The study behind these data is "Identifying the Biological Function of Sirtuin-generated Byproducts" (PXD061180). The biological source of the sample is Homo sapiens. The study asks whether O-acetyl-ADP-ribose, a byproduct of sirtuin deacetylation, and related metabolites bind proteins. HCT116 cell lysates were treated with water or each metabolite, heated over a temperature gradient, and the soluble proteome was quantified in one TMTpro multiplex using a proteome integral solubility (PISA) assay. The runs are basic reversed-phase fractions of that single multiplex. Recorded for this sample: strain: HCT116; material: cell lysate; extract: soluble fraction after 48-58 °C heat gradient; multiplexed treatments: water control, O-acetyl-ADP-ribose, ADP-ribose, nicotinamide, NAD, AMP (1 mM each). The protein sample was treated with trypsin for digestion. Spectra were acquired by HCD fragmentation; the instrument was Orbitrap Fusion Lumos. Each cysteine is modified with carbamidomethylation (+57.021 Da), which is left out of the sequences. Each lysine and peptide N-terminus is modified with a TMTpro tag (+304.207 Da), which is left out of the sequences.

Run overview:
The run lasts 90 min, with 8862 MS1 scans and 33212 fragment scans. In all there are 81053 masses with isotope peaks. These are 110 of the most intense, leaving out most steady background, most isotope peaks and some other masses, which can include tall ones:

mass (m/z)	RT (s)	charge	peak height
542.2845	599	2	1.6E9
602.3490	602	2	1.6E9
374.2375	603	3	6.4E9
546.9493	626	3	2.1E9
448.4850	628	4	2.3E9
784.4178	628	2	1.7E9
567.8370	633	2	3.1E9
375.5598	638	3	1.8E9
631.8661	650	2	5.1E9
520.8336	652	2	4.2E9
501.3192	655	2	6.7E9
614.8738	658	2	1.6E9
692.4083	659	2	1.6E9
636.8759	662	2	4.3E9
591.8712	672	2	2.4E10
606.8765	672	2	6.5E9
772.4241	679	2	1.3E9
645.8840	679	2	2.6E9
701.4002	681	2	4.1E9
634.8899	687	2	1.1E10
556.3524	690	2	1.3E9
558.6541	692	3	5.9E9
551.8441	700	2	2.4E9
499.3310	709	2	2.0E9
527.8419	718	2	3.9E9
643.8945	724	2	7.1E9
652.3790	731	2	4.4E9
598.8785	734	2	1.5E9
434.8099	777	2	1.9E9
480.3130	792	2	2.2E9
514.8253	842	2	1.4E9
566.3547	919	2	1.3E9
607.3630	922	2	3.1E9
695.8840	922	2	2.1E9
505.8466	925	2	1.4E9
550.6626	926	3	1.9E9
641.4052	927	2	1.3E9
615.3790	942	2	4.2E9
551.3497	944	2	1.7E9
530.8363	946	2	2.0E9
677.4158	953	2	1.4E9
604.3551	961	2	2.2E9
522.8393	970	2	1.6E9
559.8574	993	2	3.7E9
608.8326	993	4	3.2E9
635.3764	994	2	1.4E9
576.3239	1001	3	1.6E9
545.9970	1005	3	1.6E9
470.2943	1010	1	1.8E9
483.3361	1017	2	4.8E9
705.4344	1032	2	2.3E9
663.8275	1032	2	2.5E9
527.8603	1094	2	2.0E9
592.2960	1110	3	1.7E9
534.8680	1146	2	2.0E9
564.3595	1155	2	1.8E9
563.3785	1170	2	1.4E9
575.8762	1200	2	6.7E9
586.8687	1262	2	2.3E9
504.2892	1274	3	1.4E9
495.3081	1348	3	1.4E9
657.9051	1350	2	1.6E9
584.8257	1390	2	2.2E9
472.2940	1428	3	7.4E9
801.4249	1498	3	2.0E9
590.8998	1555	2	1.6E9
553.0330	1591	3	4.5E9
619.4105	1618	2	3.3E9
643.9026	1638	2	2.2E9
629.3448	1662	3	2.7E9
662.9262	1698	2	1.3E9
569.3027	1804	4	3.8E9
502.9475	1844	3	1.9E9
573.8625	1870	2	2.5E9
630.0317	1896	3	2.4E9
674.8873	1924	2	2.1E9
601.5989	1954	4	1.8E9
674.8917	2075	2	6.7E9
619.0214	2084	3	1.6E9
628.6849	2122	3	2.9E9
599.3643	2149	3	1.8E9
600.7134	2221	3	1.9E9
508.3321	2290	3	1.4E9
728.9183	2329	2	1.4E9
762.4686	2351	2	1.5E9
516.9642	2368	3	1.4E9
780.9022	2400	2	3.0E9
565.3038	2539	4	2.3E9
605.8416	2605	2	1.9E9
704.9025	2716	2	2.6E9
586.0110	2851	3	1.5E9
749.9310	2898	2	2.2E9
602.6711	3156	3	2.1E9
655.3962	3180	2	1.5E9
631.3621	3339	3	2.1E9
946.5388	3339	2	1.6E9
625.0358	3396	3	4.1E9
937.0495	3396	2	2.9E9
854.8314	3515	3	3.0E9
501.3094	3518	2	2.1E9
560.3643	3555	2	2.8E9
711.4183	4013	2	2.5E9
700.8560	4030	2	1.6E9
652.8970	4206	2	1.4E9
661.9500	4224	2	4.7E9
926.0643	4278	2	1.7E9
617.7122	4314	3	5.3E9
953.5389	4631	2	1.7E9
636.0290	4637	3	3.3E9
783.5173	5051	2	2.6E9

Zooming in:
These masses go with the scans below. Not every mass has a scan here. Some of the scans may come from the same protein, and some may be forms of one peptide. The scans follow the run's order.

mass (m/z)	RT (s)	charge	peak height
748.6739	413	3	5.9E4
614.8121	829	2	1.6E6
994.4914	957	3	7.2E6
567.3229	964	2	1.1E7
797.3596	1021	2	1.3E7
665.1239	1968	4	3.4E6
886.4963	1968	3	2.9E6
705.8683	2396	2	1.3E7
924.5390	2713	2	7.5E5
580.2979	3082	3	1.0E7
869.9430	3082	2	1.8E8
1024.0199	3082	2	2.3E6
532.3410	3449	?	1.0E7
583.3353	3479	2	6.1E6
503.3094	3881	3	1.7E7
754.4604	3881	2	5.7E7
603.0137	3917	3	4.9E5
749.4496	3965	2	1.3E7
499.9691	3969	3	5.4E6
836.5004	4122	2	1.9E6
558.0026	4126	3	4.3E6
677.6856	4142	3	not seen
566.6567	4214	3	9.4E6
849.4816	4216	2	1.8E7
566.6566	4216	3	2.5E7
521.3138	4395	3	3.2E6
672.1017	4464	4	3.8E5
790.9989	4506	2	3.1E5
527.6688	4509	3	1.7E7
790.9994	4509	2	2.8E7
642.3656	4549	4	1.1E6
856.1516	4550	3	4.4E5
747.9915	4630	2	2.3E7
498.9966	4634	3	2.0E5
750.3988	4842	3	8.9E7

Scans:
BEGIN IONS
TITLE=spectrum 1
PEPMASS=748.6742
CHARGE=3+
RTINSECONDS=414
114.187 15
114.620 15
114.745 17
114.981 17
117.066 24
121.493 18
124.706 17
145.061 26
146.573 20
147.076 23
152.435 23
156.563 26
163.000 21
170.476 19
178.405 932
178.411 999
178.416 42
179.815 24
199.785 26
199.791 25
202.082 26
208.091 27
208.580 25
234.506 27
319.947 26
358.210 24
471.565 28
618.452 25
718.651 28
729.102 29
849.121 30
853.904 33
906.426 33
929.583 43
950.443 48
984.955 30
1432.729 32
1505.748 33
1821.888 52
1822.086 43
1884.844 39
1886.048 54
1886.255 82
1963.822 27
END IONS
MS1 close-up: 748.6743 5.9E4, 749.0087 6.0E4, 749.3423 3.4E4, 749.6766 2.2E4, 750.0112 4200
Candidates, best first: not identified

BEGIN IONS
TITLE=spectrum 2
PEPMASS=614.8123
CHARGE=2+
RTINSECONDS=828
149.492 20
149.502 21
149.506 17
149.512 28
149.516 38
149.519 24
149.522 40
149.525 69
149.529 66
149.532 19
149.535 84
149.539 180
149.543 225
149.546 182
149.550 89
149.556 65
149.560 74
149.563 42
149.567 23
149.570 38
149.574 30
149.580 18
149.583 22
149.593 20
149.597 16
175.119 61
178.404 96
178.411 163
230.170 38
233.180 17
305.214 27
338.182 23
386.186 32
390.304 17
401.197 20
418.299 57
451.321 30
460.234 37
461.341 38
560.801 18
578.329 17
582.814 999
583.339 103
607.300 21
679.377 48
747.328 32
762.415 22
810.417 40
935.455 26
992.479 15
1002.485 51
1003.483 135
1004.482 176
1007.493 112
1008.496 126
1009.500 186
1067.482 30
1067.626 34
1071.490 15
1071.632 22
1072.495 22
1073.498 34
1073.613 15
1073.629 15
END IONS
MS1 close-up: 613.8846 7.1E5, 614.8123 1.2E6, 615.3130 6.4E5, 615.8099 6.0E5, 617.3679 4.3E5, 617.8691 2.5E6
Candidates, best first: no confident match

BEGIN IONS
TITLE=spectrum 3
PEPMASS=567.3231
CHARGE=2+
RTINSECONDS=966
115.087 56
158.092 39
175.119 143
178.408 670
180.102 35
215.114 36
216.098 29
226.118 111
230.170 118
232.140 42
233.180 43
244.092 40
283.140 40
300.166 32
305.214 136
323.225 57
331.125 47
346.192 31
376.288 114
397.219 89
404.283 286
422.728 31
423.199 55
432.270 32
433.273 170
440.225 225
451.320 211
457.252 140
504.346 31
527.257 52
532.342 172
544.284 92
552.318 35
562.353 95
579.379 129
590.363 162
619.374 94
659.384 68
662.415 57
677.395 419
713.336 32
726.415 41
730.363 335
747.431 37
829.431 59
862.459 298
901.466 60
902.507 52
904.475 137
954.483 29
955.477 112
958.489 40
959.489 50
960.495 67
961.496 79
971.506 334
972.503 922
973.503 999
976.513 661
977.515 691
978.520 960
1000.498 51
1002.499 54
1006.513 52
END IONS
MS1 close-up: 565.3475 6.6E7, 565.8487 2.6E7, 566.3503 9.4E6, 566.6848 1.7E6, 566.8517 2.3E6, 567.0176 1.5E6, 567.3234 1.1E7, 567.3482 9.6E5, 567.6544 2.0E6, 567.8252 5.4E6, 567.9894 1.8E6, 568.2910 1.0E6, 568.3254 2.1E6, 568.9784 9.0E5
Candidates, best first:
1. VWSPQGR | 98%
Fragment annotation:
mz,ion
175.119,y(1)+
232.140,y(2)+
457.252,y(4)+
544.284,y(5)+
730.363,y(6)+
404.283,b(1)+
590.363,b(2)+
677.395,b(3)+
902.507,b(5)+
158.092,y(1)-NH3+
215.114,y(2)-NH3+
440.225,y(4)-NH3+
527.257,y(5)-NH3+
713.336,y(6)-NH3+
659.384,b(3)-H2O+
376.288,a(1)+
283.140,int PQG
305.214,whole tag

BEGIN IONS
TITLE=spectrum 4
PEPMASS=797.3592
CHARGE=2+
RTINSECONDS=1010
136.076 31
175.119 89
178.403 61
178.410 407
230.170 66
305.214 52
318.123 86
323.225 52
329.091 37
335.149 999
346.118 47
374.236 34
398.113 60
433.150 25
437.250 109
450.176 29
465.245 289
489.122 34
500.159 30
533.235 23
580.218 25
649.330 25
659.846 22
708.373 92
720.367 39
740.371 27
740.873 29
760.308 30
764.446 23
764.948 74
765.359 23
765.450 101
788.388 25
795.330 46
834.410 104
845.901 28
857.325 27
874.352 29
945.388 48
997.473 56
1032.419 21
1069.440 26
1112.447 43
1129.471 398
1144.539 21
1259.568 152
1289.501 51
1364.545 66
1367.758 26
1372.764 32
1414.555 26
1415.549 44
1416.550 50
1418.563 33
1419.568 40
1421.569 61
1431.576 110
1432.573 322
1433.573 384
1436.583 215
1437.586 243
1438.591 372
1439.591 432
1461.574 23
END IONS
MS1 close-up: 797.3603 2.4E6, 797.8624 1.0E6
Candidates, best first:
1. CPSANYFDCR | 99%
Fragment annotation:
mz,ion
175.119,y(1)+
335.149,y(2)+
450.176,y(3)+
760.308,y(5)+
874.352,y(6)+
945.388,y(7)+
1032.419,y(8)+
1129.471,y(9)+
465.245,b(1)+
649.330,b(3)+
720.367,b(4)+
834.410,b(5)+
997.473,b(6)+
1144.539,b(7)+
1259.568,b(8)+
318.123,y(2)-NH3+
433.150,y(3)-NH3+
580.218,y(4)-NH3+
857.325,y(6)-NH3+
1112.447,y(9)-NH3+
437.250,a(1)+
533.235,int PSANY
136.076,imm Y
305.214,whole tag

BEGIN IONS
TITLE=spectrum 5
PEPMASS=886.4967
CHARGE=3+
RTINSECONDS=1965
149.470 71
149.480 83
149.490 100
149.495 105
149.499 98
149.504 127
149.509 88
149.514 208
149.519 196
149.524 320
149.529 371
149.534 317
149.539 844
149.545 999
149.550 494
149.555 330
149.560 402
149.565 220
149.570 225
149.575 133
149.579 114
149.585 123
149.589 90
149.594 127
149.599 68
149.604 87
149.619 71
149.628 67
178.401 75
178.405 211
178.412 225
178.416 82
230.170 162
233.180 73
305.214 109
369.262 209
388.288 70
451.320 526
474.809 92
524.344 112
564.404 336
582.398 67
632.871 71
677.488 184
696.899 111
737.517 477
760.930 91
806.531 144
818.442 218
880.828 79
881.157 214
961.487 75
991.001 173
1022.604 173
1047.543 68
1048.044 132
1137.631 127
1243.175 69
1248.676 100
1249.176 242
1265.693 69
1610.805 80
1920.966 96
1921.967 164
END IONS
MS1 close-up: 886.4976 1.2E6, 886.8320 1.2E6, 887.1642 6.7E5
Candidates, best first:
1. KPNVGCQQDSEELLK | 99%
Fragment annotation:
mz,ion
451.320,y(1)+
564.404,y(2)+
677.488,y(3)+
806.531,y(4)+
1022.604,y(6)+
1137.631,y(7)+
1265.693,y(8)+
1610.805,y(11)+
1920.966,y(14)+
737.517,b(1)+
369.262,b(1)++
474.809,b(3)++
524.344,b(4)++
632.871,b(6)++
696.899,b(7)++
760.930,b(8)++
818.442,b(9)++
991.001,b(12)++
1047.543,b(13)++
880.828,precursor-NH3+++
305.214,whole tag
881.157,precursor-NH3+++ 13C
1048.044,b(13)++ 13C
1921.967,y(14)+ 13C

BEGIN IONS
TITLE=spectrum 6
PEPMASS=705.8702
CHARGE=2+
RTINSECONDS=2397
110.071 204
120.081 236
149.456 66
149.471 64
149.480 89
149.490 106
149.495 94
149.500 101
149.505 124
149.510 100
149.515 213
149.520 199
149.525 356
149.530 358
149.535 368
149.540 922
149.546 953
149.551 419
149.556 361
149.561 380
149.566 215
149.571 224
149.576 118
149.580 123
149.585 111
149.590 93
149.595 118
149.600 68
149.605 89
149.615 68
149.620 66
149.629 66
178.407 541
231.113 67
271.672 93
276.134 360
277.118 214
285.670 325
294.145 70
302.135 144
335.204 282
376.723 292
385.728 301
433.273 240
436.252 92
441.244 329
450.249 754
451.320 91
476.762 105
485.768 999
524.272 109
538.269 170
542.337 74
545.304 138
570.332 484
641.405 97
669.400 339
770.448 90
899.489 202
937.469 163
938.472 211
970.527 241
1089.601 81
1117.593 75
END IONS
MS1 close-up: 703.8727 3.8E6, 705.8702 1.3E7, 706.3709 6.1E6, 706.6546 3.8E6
Candidates, best first:
1. QHVTEAFQF | 99%
Fragment annotation:
mz,ion
294.145,y(2)+
433.273,b(1)+
570.332,b(2)+
669.400,b(3)+
770.448,b(4)+
385.728,b(4)++
899.489,b(5)+
450.249,b(5)++
970.527,b(6)+
485.768,b(6)++
1117.593,b(7)+
276.134,y(2)-H2O+
277.118,y(2)-NH3+
376.723,b(4)-H2O++
441.244,b(5)-H2O++
476.762,b(6)-H2O++
542.337,a(2)+
641.405,a(3)+
1089.601,a(7)+
302.135,int TEA
110.071,imm H
120.081,imm F

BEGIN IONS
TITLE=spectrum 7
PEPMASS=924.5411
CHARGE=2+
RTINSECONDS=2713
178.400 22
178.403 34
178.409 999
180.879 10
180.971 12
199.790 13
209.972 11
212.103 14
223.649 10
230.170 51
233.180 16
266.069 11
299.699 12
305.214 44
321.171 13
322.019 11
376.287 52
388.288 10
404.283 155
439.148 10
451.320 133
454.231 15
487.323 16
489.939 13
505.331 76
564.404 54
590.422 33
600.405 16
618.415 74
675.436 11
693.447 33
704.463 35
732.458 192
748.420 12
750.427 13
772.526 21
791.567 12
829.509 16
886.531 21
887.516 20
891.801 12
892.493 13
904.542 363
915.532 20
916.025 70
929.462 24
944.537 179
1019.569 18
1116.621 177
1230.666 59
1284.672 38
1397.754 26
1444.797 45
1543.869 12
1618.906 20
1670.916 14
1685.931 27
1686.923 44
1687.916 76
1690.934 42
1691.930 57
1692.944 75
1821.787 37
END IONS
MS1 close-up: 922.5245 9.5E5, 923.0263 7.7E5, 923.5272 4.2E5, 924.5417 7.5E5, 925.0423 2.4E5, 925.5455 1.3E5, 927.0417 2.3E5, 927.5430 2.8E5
Candidates, best first:
1. VTLNPDPNEIK | 99%
Fragment annotation:
mz,ion
451.320,y(1)+
564.404,y(2)+
693.447,y(3)+
904.542,y(5)+
1019.569,y(6)+
1116.621,y(7)+
1230.666,y(8)+
1444.797,y(10)+
404.283,b(1)+
505.331,b(2)+
618.415,b(3)+
732.458,b(4)+
829.509,b(5)+
944.537,b(6)+
1284.672,b(9)+
1397.754,b(10)+
675.436,y(3)-H2O+
886.531,y(5)-H2O+
887.516,y(5)-NH3+
487.323,b(2)-H2O+
600.405,b(3)-H2O+
376.287,a(1)+
590.422,a(3)+
704.463,a(4)+
915.532,precursor-H2O++
916.025,precursor-NH3++
212.103,int NP
454.231,int PNEI
305.214,whole tag

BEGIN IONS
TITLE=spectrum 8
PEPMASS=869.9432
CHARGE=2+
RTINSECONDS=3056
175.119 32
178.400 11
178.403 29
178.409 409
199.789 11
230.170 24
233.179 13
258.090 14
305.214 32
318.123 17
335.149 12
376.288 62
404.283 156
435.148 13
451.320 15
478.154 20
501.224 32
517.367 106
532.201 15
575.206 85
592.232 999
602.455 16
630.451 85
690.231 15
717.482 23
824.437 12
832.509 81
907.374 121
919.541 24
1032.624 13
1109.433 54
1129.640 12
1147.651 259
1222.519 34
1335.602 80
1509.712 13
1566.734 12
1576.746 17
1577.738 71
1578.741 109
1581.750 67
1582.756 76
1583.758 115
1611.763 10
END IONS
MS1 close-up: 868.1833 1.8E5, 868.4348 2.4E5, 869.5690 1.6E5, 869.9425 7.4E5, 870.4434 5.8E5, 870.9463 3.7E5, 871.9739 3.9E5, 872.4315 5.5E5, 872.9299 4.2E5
Candidates, best first:
1. VLISDSLDPCCR | 99%
Fragment annotation:
mz,ion
175.119,y(1)+
335.149,y(2)+
592.232,y(4)+
907.374,y(7)+
1109.433,y(9)+
1222.519,y(10)+
1335.602,y(11)+
404.283,b(1)+
517.367,b(2)+
630.451,b(3)+
717.482,b(4)+
832.509,b(5)+
919.541,b(6)+
1032.624,b(7)+
1147.651,b(8)+
318.123,y(2)-NH3+
478.154,y(3)-NH3+
575.206,y(4)-NH3+
690.231,y(5)-NH3+
1129.640,b(8)-H2O+
376.288,a(1)+
602.455,a(3)+
258.090,int PC
305.214,whole tag

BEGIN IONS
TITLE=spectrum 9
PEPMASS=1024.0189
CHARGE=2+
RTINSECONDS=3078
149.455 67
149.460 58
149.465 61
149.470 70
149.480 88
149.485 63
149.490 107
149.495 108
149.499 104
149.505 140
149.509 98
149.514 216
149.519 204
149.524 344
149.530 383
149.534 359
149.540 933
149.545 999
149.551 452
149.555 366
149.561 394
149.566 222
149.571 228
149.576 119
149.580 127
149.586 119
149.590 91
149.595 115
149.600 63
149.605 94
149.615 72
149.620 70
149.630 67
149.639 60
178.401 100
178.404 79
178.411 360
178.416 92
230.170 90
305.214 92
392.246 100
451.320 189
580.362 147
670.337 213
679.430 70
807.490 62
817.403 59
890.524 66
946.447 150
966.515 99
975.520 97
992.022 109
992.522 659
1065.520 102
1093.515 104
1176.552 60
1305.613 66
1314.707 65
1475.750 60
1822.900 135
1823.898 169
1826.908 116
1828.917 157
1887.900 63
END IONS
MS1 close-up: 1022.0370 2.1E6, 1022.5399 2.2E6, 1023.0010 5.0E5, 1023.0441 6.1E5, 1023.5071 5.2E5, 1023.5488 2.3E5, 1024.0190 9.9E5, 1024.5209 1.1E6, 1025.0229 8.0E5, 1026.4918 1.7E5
Candidates, best first:
1. SYDFEFM[+15.9949]QVEK | 90%
Fragment annotation:
mz,ion
451.320,y(1)+
580.362,y(2)+
679.430,y(3)+
807.490,y(4)+
392.246,b(1)+
670.337,b(3)+
817.403,b(4)+
946.447,b(5)+
1093.515,b(6)+
890.524,y(5)-CH4SO+
1176.552,b(7)-CH4SO+
1065.520,a(6)+
992.022,precursor-CH4SO++
305.214,whole tag

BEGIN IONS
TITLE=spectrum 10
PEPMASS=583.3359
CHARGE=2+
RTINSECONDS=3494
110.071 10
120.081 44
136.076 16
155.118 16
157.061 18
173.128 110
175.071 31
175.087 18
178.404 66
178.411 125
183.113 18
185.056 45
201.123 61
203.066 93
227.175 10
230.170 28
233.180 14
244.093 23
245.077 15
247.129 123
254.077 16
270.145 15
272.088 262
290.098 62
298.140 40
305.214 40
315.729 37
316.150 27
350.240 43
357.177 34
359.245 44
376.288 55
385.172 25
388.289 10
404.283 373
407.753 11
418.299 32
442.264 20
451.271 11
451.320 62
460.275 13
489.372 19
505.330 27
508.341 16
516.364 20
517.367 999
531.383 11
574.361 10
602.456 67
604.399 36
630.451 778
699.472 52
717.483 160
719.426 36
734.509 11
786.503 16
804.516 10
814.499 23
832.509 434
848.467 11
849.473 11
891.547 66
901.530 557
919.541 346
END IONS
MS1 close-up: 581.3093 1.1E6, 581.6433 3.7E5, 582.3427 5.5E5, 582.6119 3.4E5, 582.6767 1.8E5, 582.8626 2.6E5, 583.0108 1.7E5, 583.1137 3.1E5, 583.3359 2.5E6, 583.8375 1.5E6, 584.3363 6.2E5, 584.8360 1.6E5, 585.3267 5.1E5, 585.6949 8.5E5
Compared with scan 8, the neutral mass is about 573.21 Da lighter. Shared peaks include that scan's b(1)+, b(2)+, b(3)+, b(4)+, b(5)+ and b(6)+.
Candidates, best first:
1. VLISDSLD | 99%
Fragment annotation:
mz,ion
247.129,y(2)+
404.283,b(1)+
517.367,b(2)+
630.451,b(3)+
717.483,b(4)+
832.509,b(5)+
919.541,b(6)+
316.150,y(3)-H2O+
699.472,b(4)-H2O+
814.499,b(5)-H2O+
901.530,b(6)-H2O+
376.288,a(1)+
489.372,a(2)+
602.456,a(3)+
804.516,a(5)+
891.547,a(6)+
173.128,int IS-CO
175.071,int SD-CO
183.113,int IS-H2O
185.056,int SD-H2O
201.123,int IS
203.066,int SD
227.175,int LI
272.088,int SDS-H2O
290.098,int SDS
305.214,whole tag

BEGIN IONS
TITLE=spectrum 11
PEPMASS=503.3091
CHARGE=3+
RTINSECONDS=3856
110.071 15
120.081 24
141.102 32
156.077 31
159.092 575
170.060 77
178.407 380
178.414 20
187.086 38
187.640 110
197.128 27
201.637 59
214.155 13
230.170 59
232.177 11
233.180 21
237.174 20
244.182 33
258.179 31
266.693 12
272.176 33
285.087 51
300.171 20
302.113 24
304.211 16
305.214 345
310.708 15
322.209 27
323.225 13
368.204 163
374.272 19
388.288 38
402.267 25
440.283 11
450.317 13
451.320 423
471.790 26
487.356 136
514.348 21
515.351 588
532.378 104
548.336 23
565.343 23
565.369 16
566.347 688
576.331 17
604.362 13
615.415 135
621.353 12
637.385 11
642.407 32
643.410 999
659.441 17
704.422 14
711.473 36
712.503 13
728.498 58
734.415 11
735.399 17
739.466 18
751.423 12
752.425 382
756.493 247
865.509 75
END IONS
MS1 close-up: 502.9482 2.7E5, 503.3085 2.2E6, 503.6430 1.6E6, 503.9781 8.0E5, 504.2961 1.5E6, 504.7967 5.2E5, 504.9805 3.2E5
Candidates, best first:
1. PLQIWDK | 99%
Fragment annotation:
mz,ion
451.320,y(1)+
566.347,y(2)+
752.425,y(3)+
865.509,y(4)+
402.267,b(1)+
515.351,b(2)+
643.410,b(3)+
756.493,b(4)+
548.336,y(2)-H2O+
734.415,y(3)-H2O+
735.399,y(3)-NH3+
368.204,y(3)-NH3++
739.466,b(4)-NH3+
374.272,a(1)+
487.356,a(2)+
615.415,a(3)+
728.498,a(4)+
272.176,int IW-CO
300.171,int IW
302.113,int WD
159.092,imm W
305.214,whole tag

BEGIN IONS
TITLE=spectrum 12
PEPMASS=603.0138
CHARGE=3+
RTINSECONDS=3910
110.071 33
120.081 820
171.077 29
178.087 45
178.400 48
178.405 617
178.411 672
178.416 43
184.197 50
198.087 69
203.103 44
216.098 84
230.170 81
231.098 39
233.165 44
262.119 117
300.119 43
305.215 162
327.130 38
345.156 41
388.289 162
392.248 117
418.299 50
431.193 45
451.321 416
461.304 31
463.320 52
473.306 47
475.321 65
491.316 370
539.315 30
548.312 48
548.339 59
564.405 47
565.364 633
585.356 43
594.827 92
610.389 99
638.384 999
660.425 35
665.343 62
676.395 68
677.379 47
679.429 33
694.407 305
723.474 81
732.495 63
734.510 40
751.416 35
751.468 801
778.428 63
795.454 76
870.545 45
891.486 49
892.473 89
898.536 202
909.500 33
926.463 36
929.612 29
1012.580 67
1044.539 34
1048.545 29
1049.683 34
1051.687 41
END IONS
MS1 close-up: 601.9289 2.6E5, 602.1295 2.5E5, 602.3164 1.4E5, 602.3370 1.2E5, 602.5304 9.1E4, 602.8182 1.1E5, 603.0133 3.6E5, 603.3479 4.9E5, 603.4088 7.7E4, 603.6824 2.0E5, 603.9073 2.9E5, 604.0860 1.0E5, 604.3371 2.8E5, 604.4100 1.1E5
Candidates, best first:
1. SVFLFNTENK | 99%
Fragment annotation:
mz,ion
451.321,y(1)+
565.364,y(2)+
694.407,y(3)+
795.454,y(4)+
909.500,y(5)+
392.248,b(1)+
491.316,b(2)+
638.384,b(3)+
751.468,b(4)+
898.536,b(5)+
1012.580,b(6)+
548.339,y(2)-NH3+
676.395,y(3)-H2O+
677.379,y(3)-NH3+
778.428,y(4)-NH3+
891.486,y(5)-H2O+
892.473,y(5)-NH3+
473.306,b(2)-H2O+
463.320,a(2)+
610.389,a(3)+
723.474,a(4)+
870.545,a(5)+
198.087,int NT-H2O
203.103,int TE-CO
216.098,int NT
231.098,int TE
262.119,int FN
120.081,imm F
305.215,whole tag

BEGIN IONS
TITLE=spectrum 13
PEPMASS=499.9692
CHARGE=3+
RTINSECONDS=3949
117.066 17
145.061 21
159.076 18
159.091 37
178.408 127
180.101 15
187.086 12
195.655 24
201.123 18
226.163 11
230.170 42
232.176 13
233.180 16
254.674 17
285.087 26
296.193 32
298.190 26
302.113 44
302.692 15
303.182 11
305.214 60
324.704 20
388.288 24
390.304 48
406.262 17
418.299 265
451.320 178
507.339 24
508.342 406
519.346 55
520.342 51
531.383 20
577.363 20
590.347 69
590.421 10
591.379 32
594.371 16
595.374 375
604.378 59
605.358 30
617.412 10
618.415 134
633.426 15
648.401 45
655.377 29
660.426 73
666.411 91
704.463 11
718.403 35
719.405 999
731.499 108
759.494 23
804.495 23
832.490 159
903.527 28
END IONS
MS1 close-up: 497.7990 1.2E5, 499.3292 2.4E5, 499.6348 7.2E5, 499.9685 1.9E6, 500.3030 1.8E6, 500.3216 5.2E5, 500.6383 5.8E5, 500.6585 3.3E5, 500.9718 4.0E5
Candidates, best first:
1. IWDLASGK | 99%
Fragment annotation:
mz,ion
451.320,y(1)+
226.163,y(1)++
508.342,y(2)+
254.674,y(2)++
595.374,y(3)+
298.190,y(3)++
666.411,y(4)+
418.299,b(1)+
604.378,b(2)+
719.405,b(3)+
832.490,b(4)+
903.527,b(5)+
577.363,y(3)-H2O+
648.401,y(4)-H2O+
324.704,y(4)-H2O++
390.304,a(1)+
804.495,a(4)+
117.066,int SG-CO
145.061,int SG
159.076,int AS
302.113,int WD
159.091,imm W
305.214,whole tag

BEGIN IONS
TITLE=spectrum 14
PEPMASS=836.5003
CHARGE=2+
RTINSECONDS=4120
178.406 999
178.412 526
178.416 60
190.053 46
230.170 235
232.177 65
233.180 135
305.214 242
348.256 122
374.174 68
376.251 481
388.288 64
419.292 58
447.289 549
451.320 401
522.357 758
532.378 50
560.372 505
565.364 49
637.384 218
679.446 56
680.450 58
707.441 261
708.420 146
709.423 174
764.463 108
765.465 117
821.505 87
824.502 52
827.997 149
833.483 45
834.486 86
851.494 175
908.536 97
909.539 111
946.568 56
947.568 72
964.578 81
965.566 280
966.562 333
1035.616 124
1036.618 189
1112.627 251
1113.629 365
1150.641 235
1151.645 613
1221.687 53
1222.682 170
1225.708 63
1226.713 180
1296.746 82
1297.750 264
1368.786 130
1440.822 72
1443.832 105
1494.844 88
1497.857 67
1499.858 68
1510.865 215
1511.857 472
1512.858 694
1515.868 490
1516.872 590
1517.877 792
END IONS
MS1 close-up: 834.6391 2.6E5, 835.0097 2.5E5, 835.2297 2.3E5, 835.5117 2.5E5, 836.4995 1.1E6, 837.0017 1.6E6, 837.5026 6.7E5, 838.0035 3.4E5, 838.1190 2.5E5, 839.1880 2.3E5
Candidates, best first:
1. AALFGSLADAK | 99%
Fragment annotation:
mz,ion
451.320,y(1)+
522.357,y(2)+
637.384,y(3)+
708.420,y(4)+
821.505,y(5)+
908.536,y(6)+
965.566,y(7)+
1112.627,y(8)+
1225.708,y(9)+
1296.746,y(10)+
376.251,b(1)+
447.289,b(2)+
560.372,b(3)+
707.441,b(4)+
764.463,b(5)+
851.494,b(6)+
964.578,b(7)+
1035.616,b(8)+
1150.641,b(9)+
1221.687,b(10)+
833.483,b(6)-H2O+
946.568,b(7)-H2O+
348.256,a(1)+
419.292,a(2)+
532.378,a(3)+
679.446,a(4)+
305.214,whole tag
909.539,y(6)+ 13C
966.562,y(7)+ 13C

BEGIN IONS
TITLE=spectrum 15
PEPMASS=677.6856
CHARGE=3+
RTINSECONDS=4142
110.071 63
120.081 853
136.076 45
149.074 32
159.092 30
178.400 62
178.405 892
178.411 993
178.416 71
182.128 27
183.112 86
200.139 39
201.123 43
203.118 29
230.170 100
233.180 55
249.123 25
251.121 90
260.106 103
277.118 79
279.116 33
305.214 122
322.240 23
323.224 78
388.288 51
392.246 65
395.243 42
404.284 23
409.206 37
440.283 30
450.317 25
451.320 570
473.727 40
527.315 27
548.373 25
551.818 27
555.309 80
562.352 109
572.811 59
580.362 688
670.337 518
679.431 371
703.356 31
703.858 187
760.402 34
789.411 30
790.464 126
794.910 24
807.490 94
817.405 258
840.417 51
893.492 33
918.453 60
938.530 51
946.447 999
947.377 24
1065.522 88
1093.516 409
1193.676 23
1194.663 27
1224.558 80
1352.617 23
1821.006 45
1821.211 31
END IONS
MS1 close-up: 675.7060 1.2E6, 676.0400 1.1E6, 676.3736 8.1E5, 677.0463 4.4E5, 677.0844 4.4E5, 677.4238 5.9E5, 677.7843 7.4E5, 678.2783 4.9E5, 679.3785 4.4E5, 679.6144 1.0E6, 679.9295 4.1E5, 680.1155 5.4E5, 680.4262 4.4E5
Compared with scan 9, this peptide measures about 15.99 Da lighter. The peaks in common include that scan's b(3)+, b(4)+, b(5)+, b(6)+, y(1)+, y(2)+, y(3)+ and y(4)+.
Candidates, best first:
1. SYDFEFMQVEK | 99%
Fragment annotation:
mz,ion
451.320,y(1)+
580.362,y(2)+
679.431,y(3)+
807.490,y(4)+
938.530,y(5)+
392.246,b(1)+
555.309,b(2)+
670.337,b(3)+
817.405,b(4)+
946.447,b(5)+
1093.516,b(6)+
1224.558,b(7)+
1352.617,b(8)+
562.352,y(2)-H2O+
790.464,y(4)-NH3+
395.243,y(4)-H2O++
527.315,a(2)+
789.411,a(4)+
918.453,a(5)+
1065.522,a(6)+
249.123,int FE-CO
251.121,int FM-CO
260.106,int MQ
277.118,int FE
279.116,int FM
120.081,imm F
136.076,imm Y
305.214,whole tag

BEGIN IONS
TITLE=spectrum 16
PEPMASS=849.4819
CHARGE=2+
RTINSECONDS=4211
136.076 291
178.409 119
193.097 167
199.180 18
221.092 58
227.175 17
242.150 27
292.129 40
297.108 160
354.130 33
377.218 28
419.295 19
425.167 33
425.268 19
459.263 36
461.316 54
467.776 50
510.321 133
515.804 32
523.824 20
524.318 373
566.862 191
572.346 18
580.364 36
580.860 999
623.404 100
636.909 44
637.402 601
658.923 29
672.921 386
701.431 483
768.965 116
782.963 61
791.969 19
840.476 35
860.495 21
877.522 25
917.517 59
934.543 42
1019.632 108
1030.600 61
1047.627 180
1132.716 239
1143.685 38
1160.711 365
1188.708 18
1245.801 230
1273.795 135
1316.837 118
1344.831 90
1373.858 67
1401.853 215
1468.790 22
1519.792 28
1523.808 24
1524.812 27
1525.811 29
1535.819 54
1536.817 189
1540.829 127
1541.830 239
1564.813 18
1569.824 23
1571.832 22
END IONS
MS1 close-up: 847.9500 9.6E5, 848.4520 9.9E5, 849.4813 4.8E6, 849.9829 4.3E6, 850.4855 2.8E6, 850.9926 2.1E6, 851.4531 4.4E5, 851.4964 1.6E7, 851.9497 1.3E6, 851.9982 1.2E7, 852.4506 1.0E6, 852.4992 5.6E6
Candidates, best first:
1. RPYGVGLLIAGYD | 99%
Fragment annotation:
mz,ion
297.108,y(2)+
354.130,y(3)+
425.167,y(4)+
461.316,b(1)+
877.522,b(5)+
934.543,b(6)+
467.776,b(6)++
1047.627,b(7)+
524.318,b(7)++
1160.711,b(8)+
580.860,b(8)++
1273.795,b(9)+
637.402,b(9)++
1344.831,b(10)+
672.921,b(10)++
1401.853,b(11)+
701.431,b(11)++
782.963,b(12)++
860.495,b(5)-NH3+
917.517,b(6)-NH3+
459.263,b(6)-NH3++
1030.600,b(7)-NH3+
515.804,b(7)-NH3++
1143.685,b(8)-NH3+
572.346,b(8)-NH3++
1019.632,a(7)+
1132.716,a(8)+
1245.801,a(9)+
1316.837,a(10)+
1373.858,a(11)+
840.476,precursor-H2O++
193.097,int YG-CO
199.180,int LL-CO
221.092,int YG
227.175,int LL
242.150,int IAG
292.129,int AGY
136.076,imm Y

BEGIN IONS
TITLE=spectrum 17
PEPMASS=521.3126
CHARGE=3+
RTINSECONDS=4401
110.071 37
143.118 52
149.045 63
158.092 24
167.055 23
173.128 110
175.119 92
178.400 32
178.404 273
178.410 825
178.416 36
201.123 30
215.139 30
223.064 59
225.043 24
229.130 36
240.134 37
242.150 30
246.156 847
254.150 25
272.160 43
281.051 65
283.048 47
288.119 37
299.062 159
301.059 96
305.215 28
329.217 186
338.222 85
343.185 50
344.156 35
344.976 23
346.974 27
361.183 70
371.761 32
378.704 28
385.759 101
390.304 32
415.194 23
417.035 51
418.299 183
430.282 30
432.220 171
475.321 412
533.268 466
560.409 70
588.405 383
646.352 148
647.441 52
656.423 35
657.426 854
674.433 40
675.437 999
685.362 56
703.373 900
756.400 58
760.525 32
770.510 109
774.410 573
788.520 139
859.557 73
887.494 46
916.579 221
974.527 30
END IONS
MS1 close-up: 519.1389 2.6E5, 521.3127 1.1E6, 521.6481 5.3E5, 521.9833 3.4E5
Candidates, best first:
1. IGISIAGLTADAR | 99%
Fragment annotation:
mz,ion
175.119,y(1)+
246.156,y(2)+
361.183,y(3)+
432.220,y(4)+
533.268,y(5)+
646.352,y(6)+
703.373,y(7)+
774.410,y(8)+
887.494,y(9)+
974.527,y(10)+
418.299,b(1)+
475.321,b(2)+
588.405,b(3)+
675.437,b(4)+
788.520,b(5)+
859.557,b(6)+
916.579,b(7)+
158.092,y(1)-NH3+
229.130,y(2)-NH3+
344.156,y(3)-NH3+
415.194,y(4)-NH3+
685.362,y(7)-H2O+
343.185,y(7)-H2O++
756.400,y(8)-H2O+
378.704,y(8)-H2O++
657.426,b(4)-H2O+
770.510,b(5)-H2O+
390.304,a(1)+
560.409,a(3)+
647.441,a(4)+
760.525,a(5)+
173.128,int IS-CO
201.123,int IS
215.139,int LT
242.150,int IAG
254.150,int SIA-H2O
272.160,int SIA
288.119,int TAD
305.215,whole tag

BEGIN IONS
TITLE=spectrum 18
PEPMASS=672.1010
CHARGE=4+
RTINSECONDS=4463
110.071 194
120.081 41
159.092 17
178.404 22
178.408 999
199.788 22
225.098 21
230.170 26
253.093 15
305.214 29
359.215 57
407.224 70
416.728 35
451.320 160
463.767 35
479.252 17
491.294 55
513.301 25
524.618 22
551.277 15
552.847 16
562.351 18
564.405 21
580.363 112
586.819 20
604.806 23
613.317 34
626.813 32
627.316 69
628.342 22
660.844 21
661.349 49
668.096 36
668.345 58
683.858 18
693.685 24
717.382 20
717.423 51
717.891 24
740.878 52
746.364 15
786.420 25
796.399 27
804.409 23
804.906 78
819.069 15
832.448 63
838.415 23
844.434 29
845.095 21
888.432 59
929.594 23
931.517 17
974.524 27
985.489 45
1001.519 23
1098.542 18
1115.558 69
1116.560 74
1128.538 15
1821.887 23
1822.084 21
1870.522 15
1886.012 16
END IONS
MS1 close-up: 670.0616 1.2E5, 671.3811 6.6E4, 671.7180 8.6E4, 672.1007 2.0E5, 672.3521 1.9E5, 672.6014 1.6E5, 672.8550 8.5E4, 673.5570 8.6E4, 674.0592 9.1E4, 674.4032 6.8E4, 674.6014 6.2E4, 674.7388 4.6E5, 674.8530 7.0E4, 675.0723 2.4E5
Candidates, best first:
1. WWD[-18.0106]NLNHLNQFVDHEK | 85%
2. something else | 15%
Fragment annotation:
mz,ion
451.320,y(1)+
580.363,y(2)+
717.423,y(3)+
359.215,y(3)++
832.448,y(4)+
416.728,y(4)++
931.517,y(5)+
660.844,y(8)++
717.382,y(9)++
491.294,b(1)+
888.432,b(4)+
1001.519,b(5)+
1115.558,b(6)+
626.813,b(7)++
804.409,b(10)++
562.351,y(2)-H2O+
1098.542,b(6)-NH3+
110.071,imm H
120.081,imm F
159.092,imm W
305.214,whole tag
1116.560,b(6)+ 13C

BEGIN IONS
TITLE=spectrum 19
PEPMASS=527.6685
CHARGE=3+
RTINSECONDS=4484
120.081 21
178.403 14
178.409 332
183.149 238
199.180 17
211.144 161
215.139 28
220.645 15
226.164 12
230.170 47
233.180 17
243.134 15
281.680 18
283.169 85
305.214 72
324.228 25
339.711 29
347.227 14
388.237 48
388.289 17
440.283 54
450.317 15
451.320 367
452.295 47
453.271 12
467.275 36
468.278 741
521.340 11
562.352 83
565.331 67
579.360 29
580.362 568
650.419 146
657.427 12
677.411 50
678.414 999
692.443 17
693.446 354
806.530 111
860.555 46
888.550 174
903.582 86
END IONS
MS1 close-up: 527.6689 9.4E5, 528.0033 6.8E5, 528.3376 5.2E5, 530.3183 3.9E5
Candidates, best first:
1. YPLPLIEK | 99%
Fragment annotation:
mz,ion
451.320,y(1)+
226.164,y(1)++
580.362,y(2)+
693.446,y(3)+
347.227,y(3)++
806.530,y(4)+
903.582,y(5)+
452.295,y(5)++
468.278,b(1)+
565.331,b(2)+
678.414,b(3)+
888.550,b(5)+
562.352,y(2)-H2O+
281.680,y(2)-H2O++
440.283,a(1)+
650.419,a(3)+
860.555,a(5)+
183.149,int PL-CO
211.144,int PL
215.139,int IE-CO
243.134,int IE
324.228,int LPL
453.271,int PLIE
305.214,whole tag

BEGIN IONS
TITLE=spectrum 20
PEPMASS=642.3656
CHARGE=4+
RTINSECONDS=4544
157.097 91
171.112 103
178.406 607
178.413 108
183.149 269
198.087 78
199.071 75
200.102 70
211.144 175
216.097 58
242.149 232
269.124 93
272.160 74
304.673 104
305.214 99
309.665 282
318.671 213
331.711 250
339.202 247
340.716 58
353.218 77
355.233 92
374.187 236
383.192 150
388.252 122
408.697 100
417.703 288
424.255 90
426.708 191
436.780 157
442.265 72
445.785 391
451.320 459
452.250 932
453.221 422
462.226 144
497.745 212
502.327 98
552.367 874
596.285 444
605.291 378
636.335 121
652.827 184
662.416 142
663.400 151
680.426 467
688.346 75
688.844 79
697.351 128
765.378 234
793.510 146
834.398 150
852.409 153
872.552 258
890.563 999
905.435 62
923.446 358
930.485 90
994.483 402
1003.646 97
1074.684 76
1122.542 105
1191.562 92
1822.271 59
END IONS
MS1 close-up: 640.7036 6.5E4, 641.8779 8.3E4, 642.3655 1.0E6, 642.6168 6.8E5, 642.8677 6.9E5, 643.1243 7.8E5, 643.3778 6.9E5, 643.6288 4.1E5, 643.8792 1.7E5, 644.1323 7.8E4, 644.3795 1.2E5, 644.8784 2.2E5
Candidates, best first:
1. M[+15.9949]PSESAAQSLAVALPLQTK | 99%
Fragment annotation:
mz,ion
451.320,y(1)+
552.367,y(2)+
680.426,y(3)+
340.716,y(3)++
793.510,y(4)+
890.563,y(5)+
445.785,y(5)++
1003.646,y(6)+
502.327,y(6)++
1074.684,y(7)+
452.250,b(1)+
636.335,b(3)+
765.378,b(4)+
852.409,b(5)+
923.446,b(6)+
994.483,b(7)+
1122.542,b(8)+
662.416,y(3)-H2O+
663.400,y(3)-NH3+
331.711,y(3)-H2O++
388.252,y(4)-H2O++
872.552,y(5)-H2O+
436.780,y(5)-H2O++
834.398,b(5)-H2O+
905.435,b(6)-H2O+
930.485,b(7)-CH4SO+
1191.562,b(9)-H2O+
424.255,a(1)+
171.112,int AV
183.149,int LP-CO
198.087,int QS-H2O
200.102,int AQ
211.144,int LP
216.097,int QS
242.149,int LQ
272.160,int SLA
339.202,int PLQ
355.233,int LAVA
305.214,whole tag

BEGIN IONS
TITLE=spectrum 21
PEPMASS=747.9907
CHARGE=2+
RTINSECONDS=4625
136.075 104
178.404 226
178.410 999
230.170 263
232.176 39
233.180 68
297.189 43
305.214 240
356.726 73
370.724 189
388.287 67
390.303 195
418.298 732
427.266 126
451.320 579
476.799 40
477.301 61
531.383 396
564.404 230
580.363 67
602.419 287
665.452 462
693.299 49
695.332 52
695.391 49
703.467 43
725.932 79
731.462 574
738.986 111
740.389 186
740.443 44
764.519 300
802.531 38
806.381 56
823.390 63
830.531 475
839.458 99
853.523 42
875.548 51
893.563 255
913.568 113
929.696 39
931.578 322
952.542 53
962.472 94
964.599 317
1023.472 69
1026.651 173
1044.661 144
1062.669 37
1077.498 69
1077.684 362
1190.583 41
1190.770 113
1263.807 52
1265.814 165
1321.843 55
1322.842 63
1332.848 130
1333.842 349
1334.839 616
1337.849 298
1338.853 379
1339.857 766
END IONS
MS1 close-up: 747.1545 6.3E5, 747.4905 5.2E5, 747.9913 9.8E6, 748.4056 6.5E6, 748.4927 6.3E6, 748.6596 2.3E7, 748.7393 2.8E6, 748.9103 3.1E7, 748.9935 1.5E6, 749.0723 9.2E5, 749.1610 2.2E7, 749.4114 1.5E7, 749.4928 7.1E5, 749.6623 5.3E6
Candidates, best first:
1. LLAEVTLK | 99%
Fragment annotation:
mz,ion
451.320,y(1)+
564.404,y(2)+
665.452,y(3)+
764.519,y(4)+
893.563,y(5)+
964.599,y(6)+
1077.684,y(7)+
418.298,b(1)+
531.383,b(2)+
602.419,b(3)+
731.462,b(4)+
830.531,b(5)+
931.578,b(6)+
1044.661,b(7)+
875.548,y(5)-H2O+
913.568,b(6)-H2O+
1026.651,b(7)-H2O+
390.303,a(1)+
703.467,a(4)+
802.531,a(5)+
738.986,precursor-H2O++
305.214,whole tag

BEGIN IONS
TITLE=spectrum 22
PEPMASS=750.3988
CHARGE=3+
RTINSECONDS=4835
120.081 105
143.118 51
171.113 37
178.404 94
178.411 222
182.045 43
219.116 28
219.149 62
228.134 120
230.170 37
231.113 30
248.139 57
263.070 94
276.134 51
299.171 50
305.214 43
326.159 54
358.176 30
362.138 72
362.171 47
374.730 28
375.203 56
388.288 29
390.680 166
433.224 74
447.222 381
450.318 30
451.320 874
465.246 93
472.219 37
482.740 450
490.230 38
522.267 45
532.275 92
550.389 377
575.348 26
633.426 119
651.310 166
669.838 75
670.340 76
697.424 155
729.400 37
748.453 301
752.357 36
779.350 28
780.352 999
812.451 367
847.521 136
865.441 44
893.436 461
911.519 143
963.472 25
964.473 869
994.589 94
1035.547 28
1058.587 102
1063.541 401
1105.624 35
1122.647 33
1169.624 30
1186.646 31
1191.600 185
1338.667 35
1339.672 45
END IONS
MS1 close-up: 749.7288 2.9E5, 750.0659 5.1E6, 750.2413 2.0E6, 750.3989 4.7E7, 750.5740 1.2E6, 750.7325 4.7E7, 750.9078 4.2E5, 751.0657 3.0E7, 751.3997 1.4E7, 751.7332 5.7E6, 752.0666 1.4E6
Candidates, best first:
1. CGEEIAVQFVDM[+15.9949]VK | 99%
Fragment annotation:
mz,ion
451.320,y(1)+
550.389,y(2)+
697.424,y(3)+
812.451,y(4)+
911.519,y(5)+
1058.587,y(6)+
1186.646,y(7)+
465.246,b(1)+
522.267,b(2)+
651.310,b(3)+
780.352,b(4)+
893.436,b(5)+
964.473,b(6)+
1063.541,b(7)+
1191.600,b(8)+
1338.667,b(9)+
633.426,y(3)-CH4SO+
748.453,y(4)-CH4SO+
847.521,y(5)-CH4SO+
994.589,y(6)-CH4SO+
1122.647,y(7)-CH4SO+
1169.624,y(7)-NH3+
752.357,a(4)+
865.441,a(5)+
1035.547,a(7)+
143.118,int AV-CO
171.113,int AV
228.134,int VQ
248.139,int QF-CO
263.070,int DM[+15.9949]
276.134,int QF
299.171,int AVQ
362.138,int VDM[+15.9949]
362.171,int FVD
375.203,int VQF
490.230,int QFVD
120.081,imm F
305.214,whole tag
1339.672,b(9)+ 13C

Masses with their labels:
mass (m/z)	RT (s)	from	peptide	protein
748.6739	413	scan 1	not assigned	-
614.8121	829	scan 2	not assigned	-
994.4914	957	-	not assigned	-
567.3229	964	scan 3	VWSPQGR	PSMA1
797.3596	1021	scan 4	CPSANYFDCR	PSMA1
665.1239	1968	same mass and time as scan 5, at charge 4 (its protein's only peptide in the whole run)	KPNVGCQQDSEELLK	UBA6 (rests on one peptide)
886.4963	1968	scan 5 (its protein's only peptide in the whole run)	KPNVGCQQDSEELLK	UBA6 (rests on one peptide)
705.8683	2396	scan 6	QHVTEAFQF	PHGDH
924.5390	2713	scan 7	VTLNPDPNEIK	IDI1
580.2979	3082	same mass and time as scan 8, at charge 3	VLISDSLDPCCR	PHGDH
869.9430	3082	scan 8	VLISDSLDPCCR	PHGDH
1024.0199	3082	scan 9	SYDFEFM[+15.9949]QVEK	VPS26A
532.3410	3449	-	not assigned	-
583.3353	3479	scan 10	VLISDSLD	PHGDH
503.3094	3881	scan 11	PLQIWDK	CFAP20
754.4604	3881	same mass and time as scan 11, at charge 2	PLQIWDK	CFAP20
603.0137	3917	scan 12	SVFLFNTENK	IDI1
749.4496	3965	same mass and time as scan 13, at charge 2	IWDLASGK	PLRG1
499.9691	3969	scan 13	IWDLASGK	PLRG1
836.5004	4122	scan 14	AALFGSLADAK	UBE4A
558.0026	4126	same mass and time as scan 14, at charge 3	AALFGSLADAK	UBE4A
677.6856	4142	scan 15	SYDFEFMQVEK	VPS26A
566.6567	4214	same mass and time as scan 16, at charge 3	RPYGVGLLIAGYD	PSMA1
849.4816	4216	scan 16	RPYGVGLLIAGYD	PSMA1
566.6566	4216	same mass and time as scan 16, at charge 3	RPYGVGLLIAGYD	PSMA1
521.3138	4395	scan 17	IGISIAGLTADAR	PSMA1
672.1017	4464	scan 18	WWD[-18.0106]NLNHLNQFVDHEK	IDI1
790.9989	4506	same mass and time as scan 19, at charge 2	YPLPLIEK	CYB5R2
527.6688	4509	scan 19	YPLPLIEK	CYB5R2
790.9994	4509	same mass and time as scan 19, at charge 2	YPLPLIEK	CYB5R2
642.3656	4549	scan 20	M[+15.9949]PSESAAQSLAVALPLQTK	PLRG1
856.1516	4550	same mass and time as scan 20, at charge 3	M[+15.9949]PSESAAQSLAVALPLQTK	PLRG1
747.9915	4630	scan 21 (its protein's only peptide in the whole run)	LLAEVTLK	FARSA (rests on one peptide)
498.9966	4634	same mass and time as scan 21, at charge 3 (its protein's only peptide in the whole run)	LLAEVTLK	FARSA (rests on one peptide)
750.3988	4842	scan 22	CGEEIAVQFVDM[+15.9949]VK	PHGDH

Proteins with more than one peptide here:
- Scans 3, 4, 16 and 17: 4 peptides of Proteasome subunit alpha type-1 (PSMA1, P25786). These scans cover residues 12-18, 70-82, 126-138 and 148-157 of its 263 residues.
- Scans 6, 8, 10 and 22: 4 peptides of D-3-phosphoglycerate dehydrogenase (PHGDH, O43175). These scans cover residues 9-20, 295-308 and 523-531 of its 533 residues.
- Scans 7, 12 and 18: 3 peptides of Isopentenyl-diphosphate Delta-isomerase 1 (IDI1, Q13907). These scans cover residues 55-64, 159-169 and 208-223 of its 227 residues.
- Scans 13 and 20: 2 peptides of Pleiotropic regulator 1 (PLRG1, O43660). These scans cover residues 117-135 and 230-237 of its 514 residues.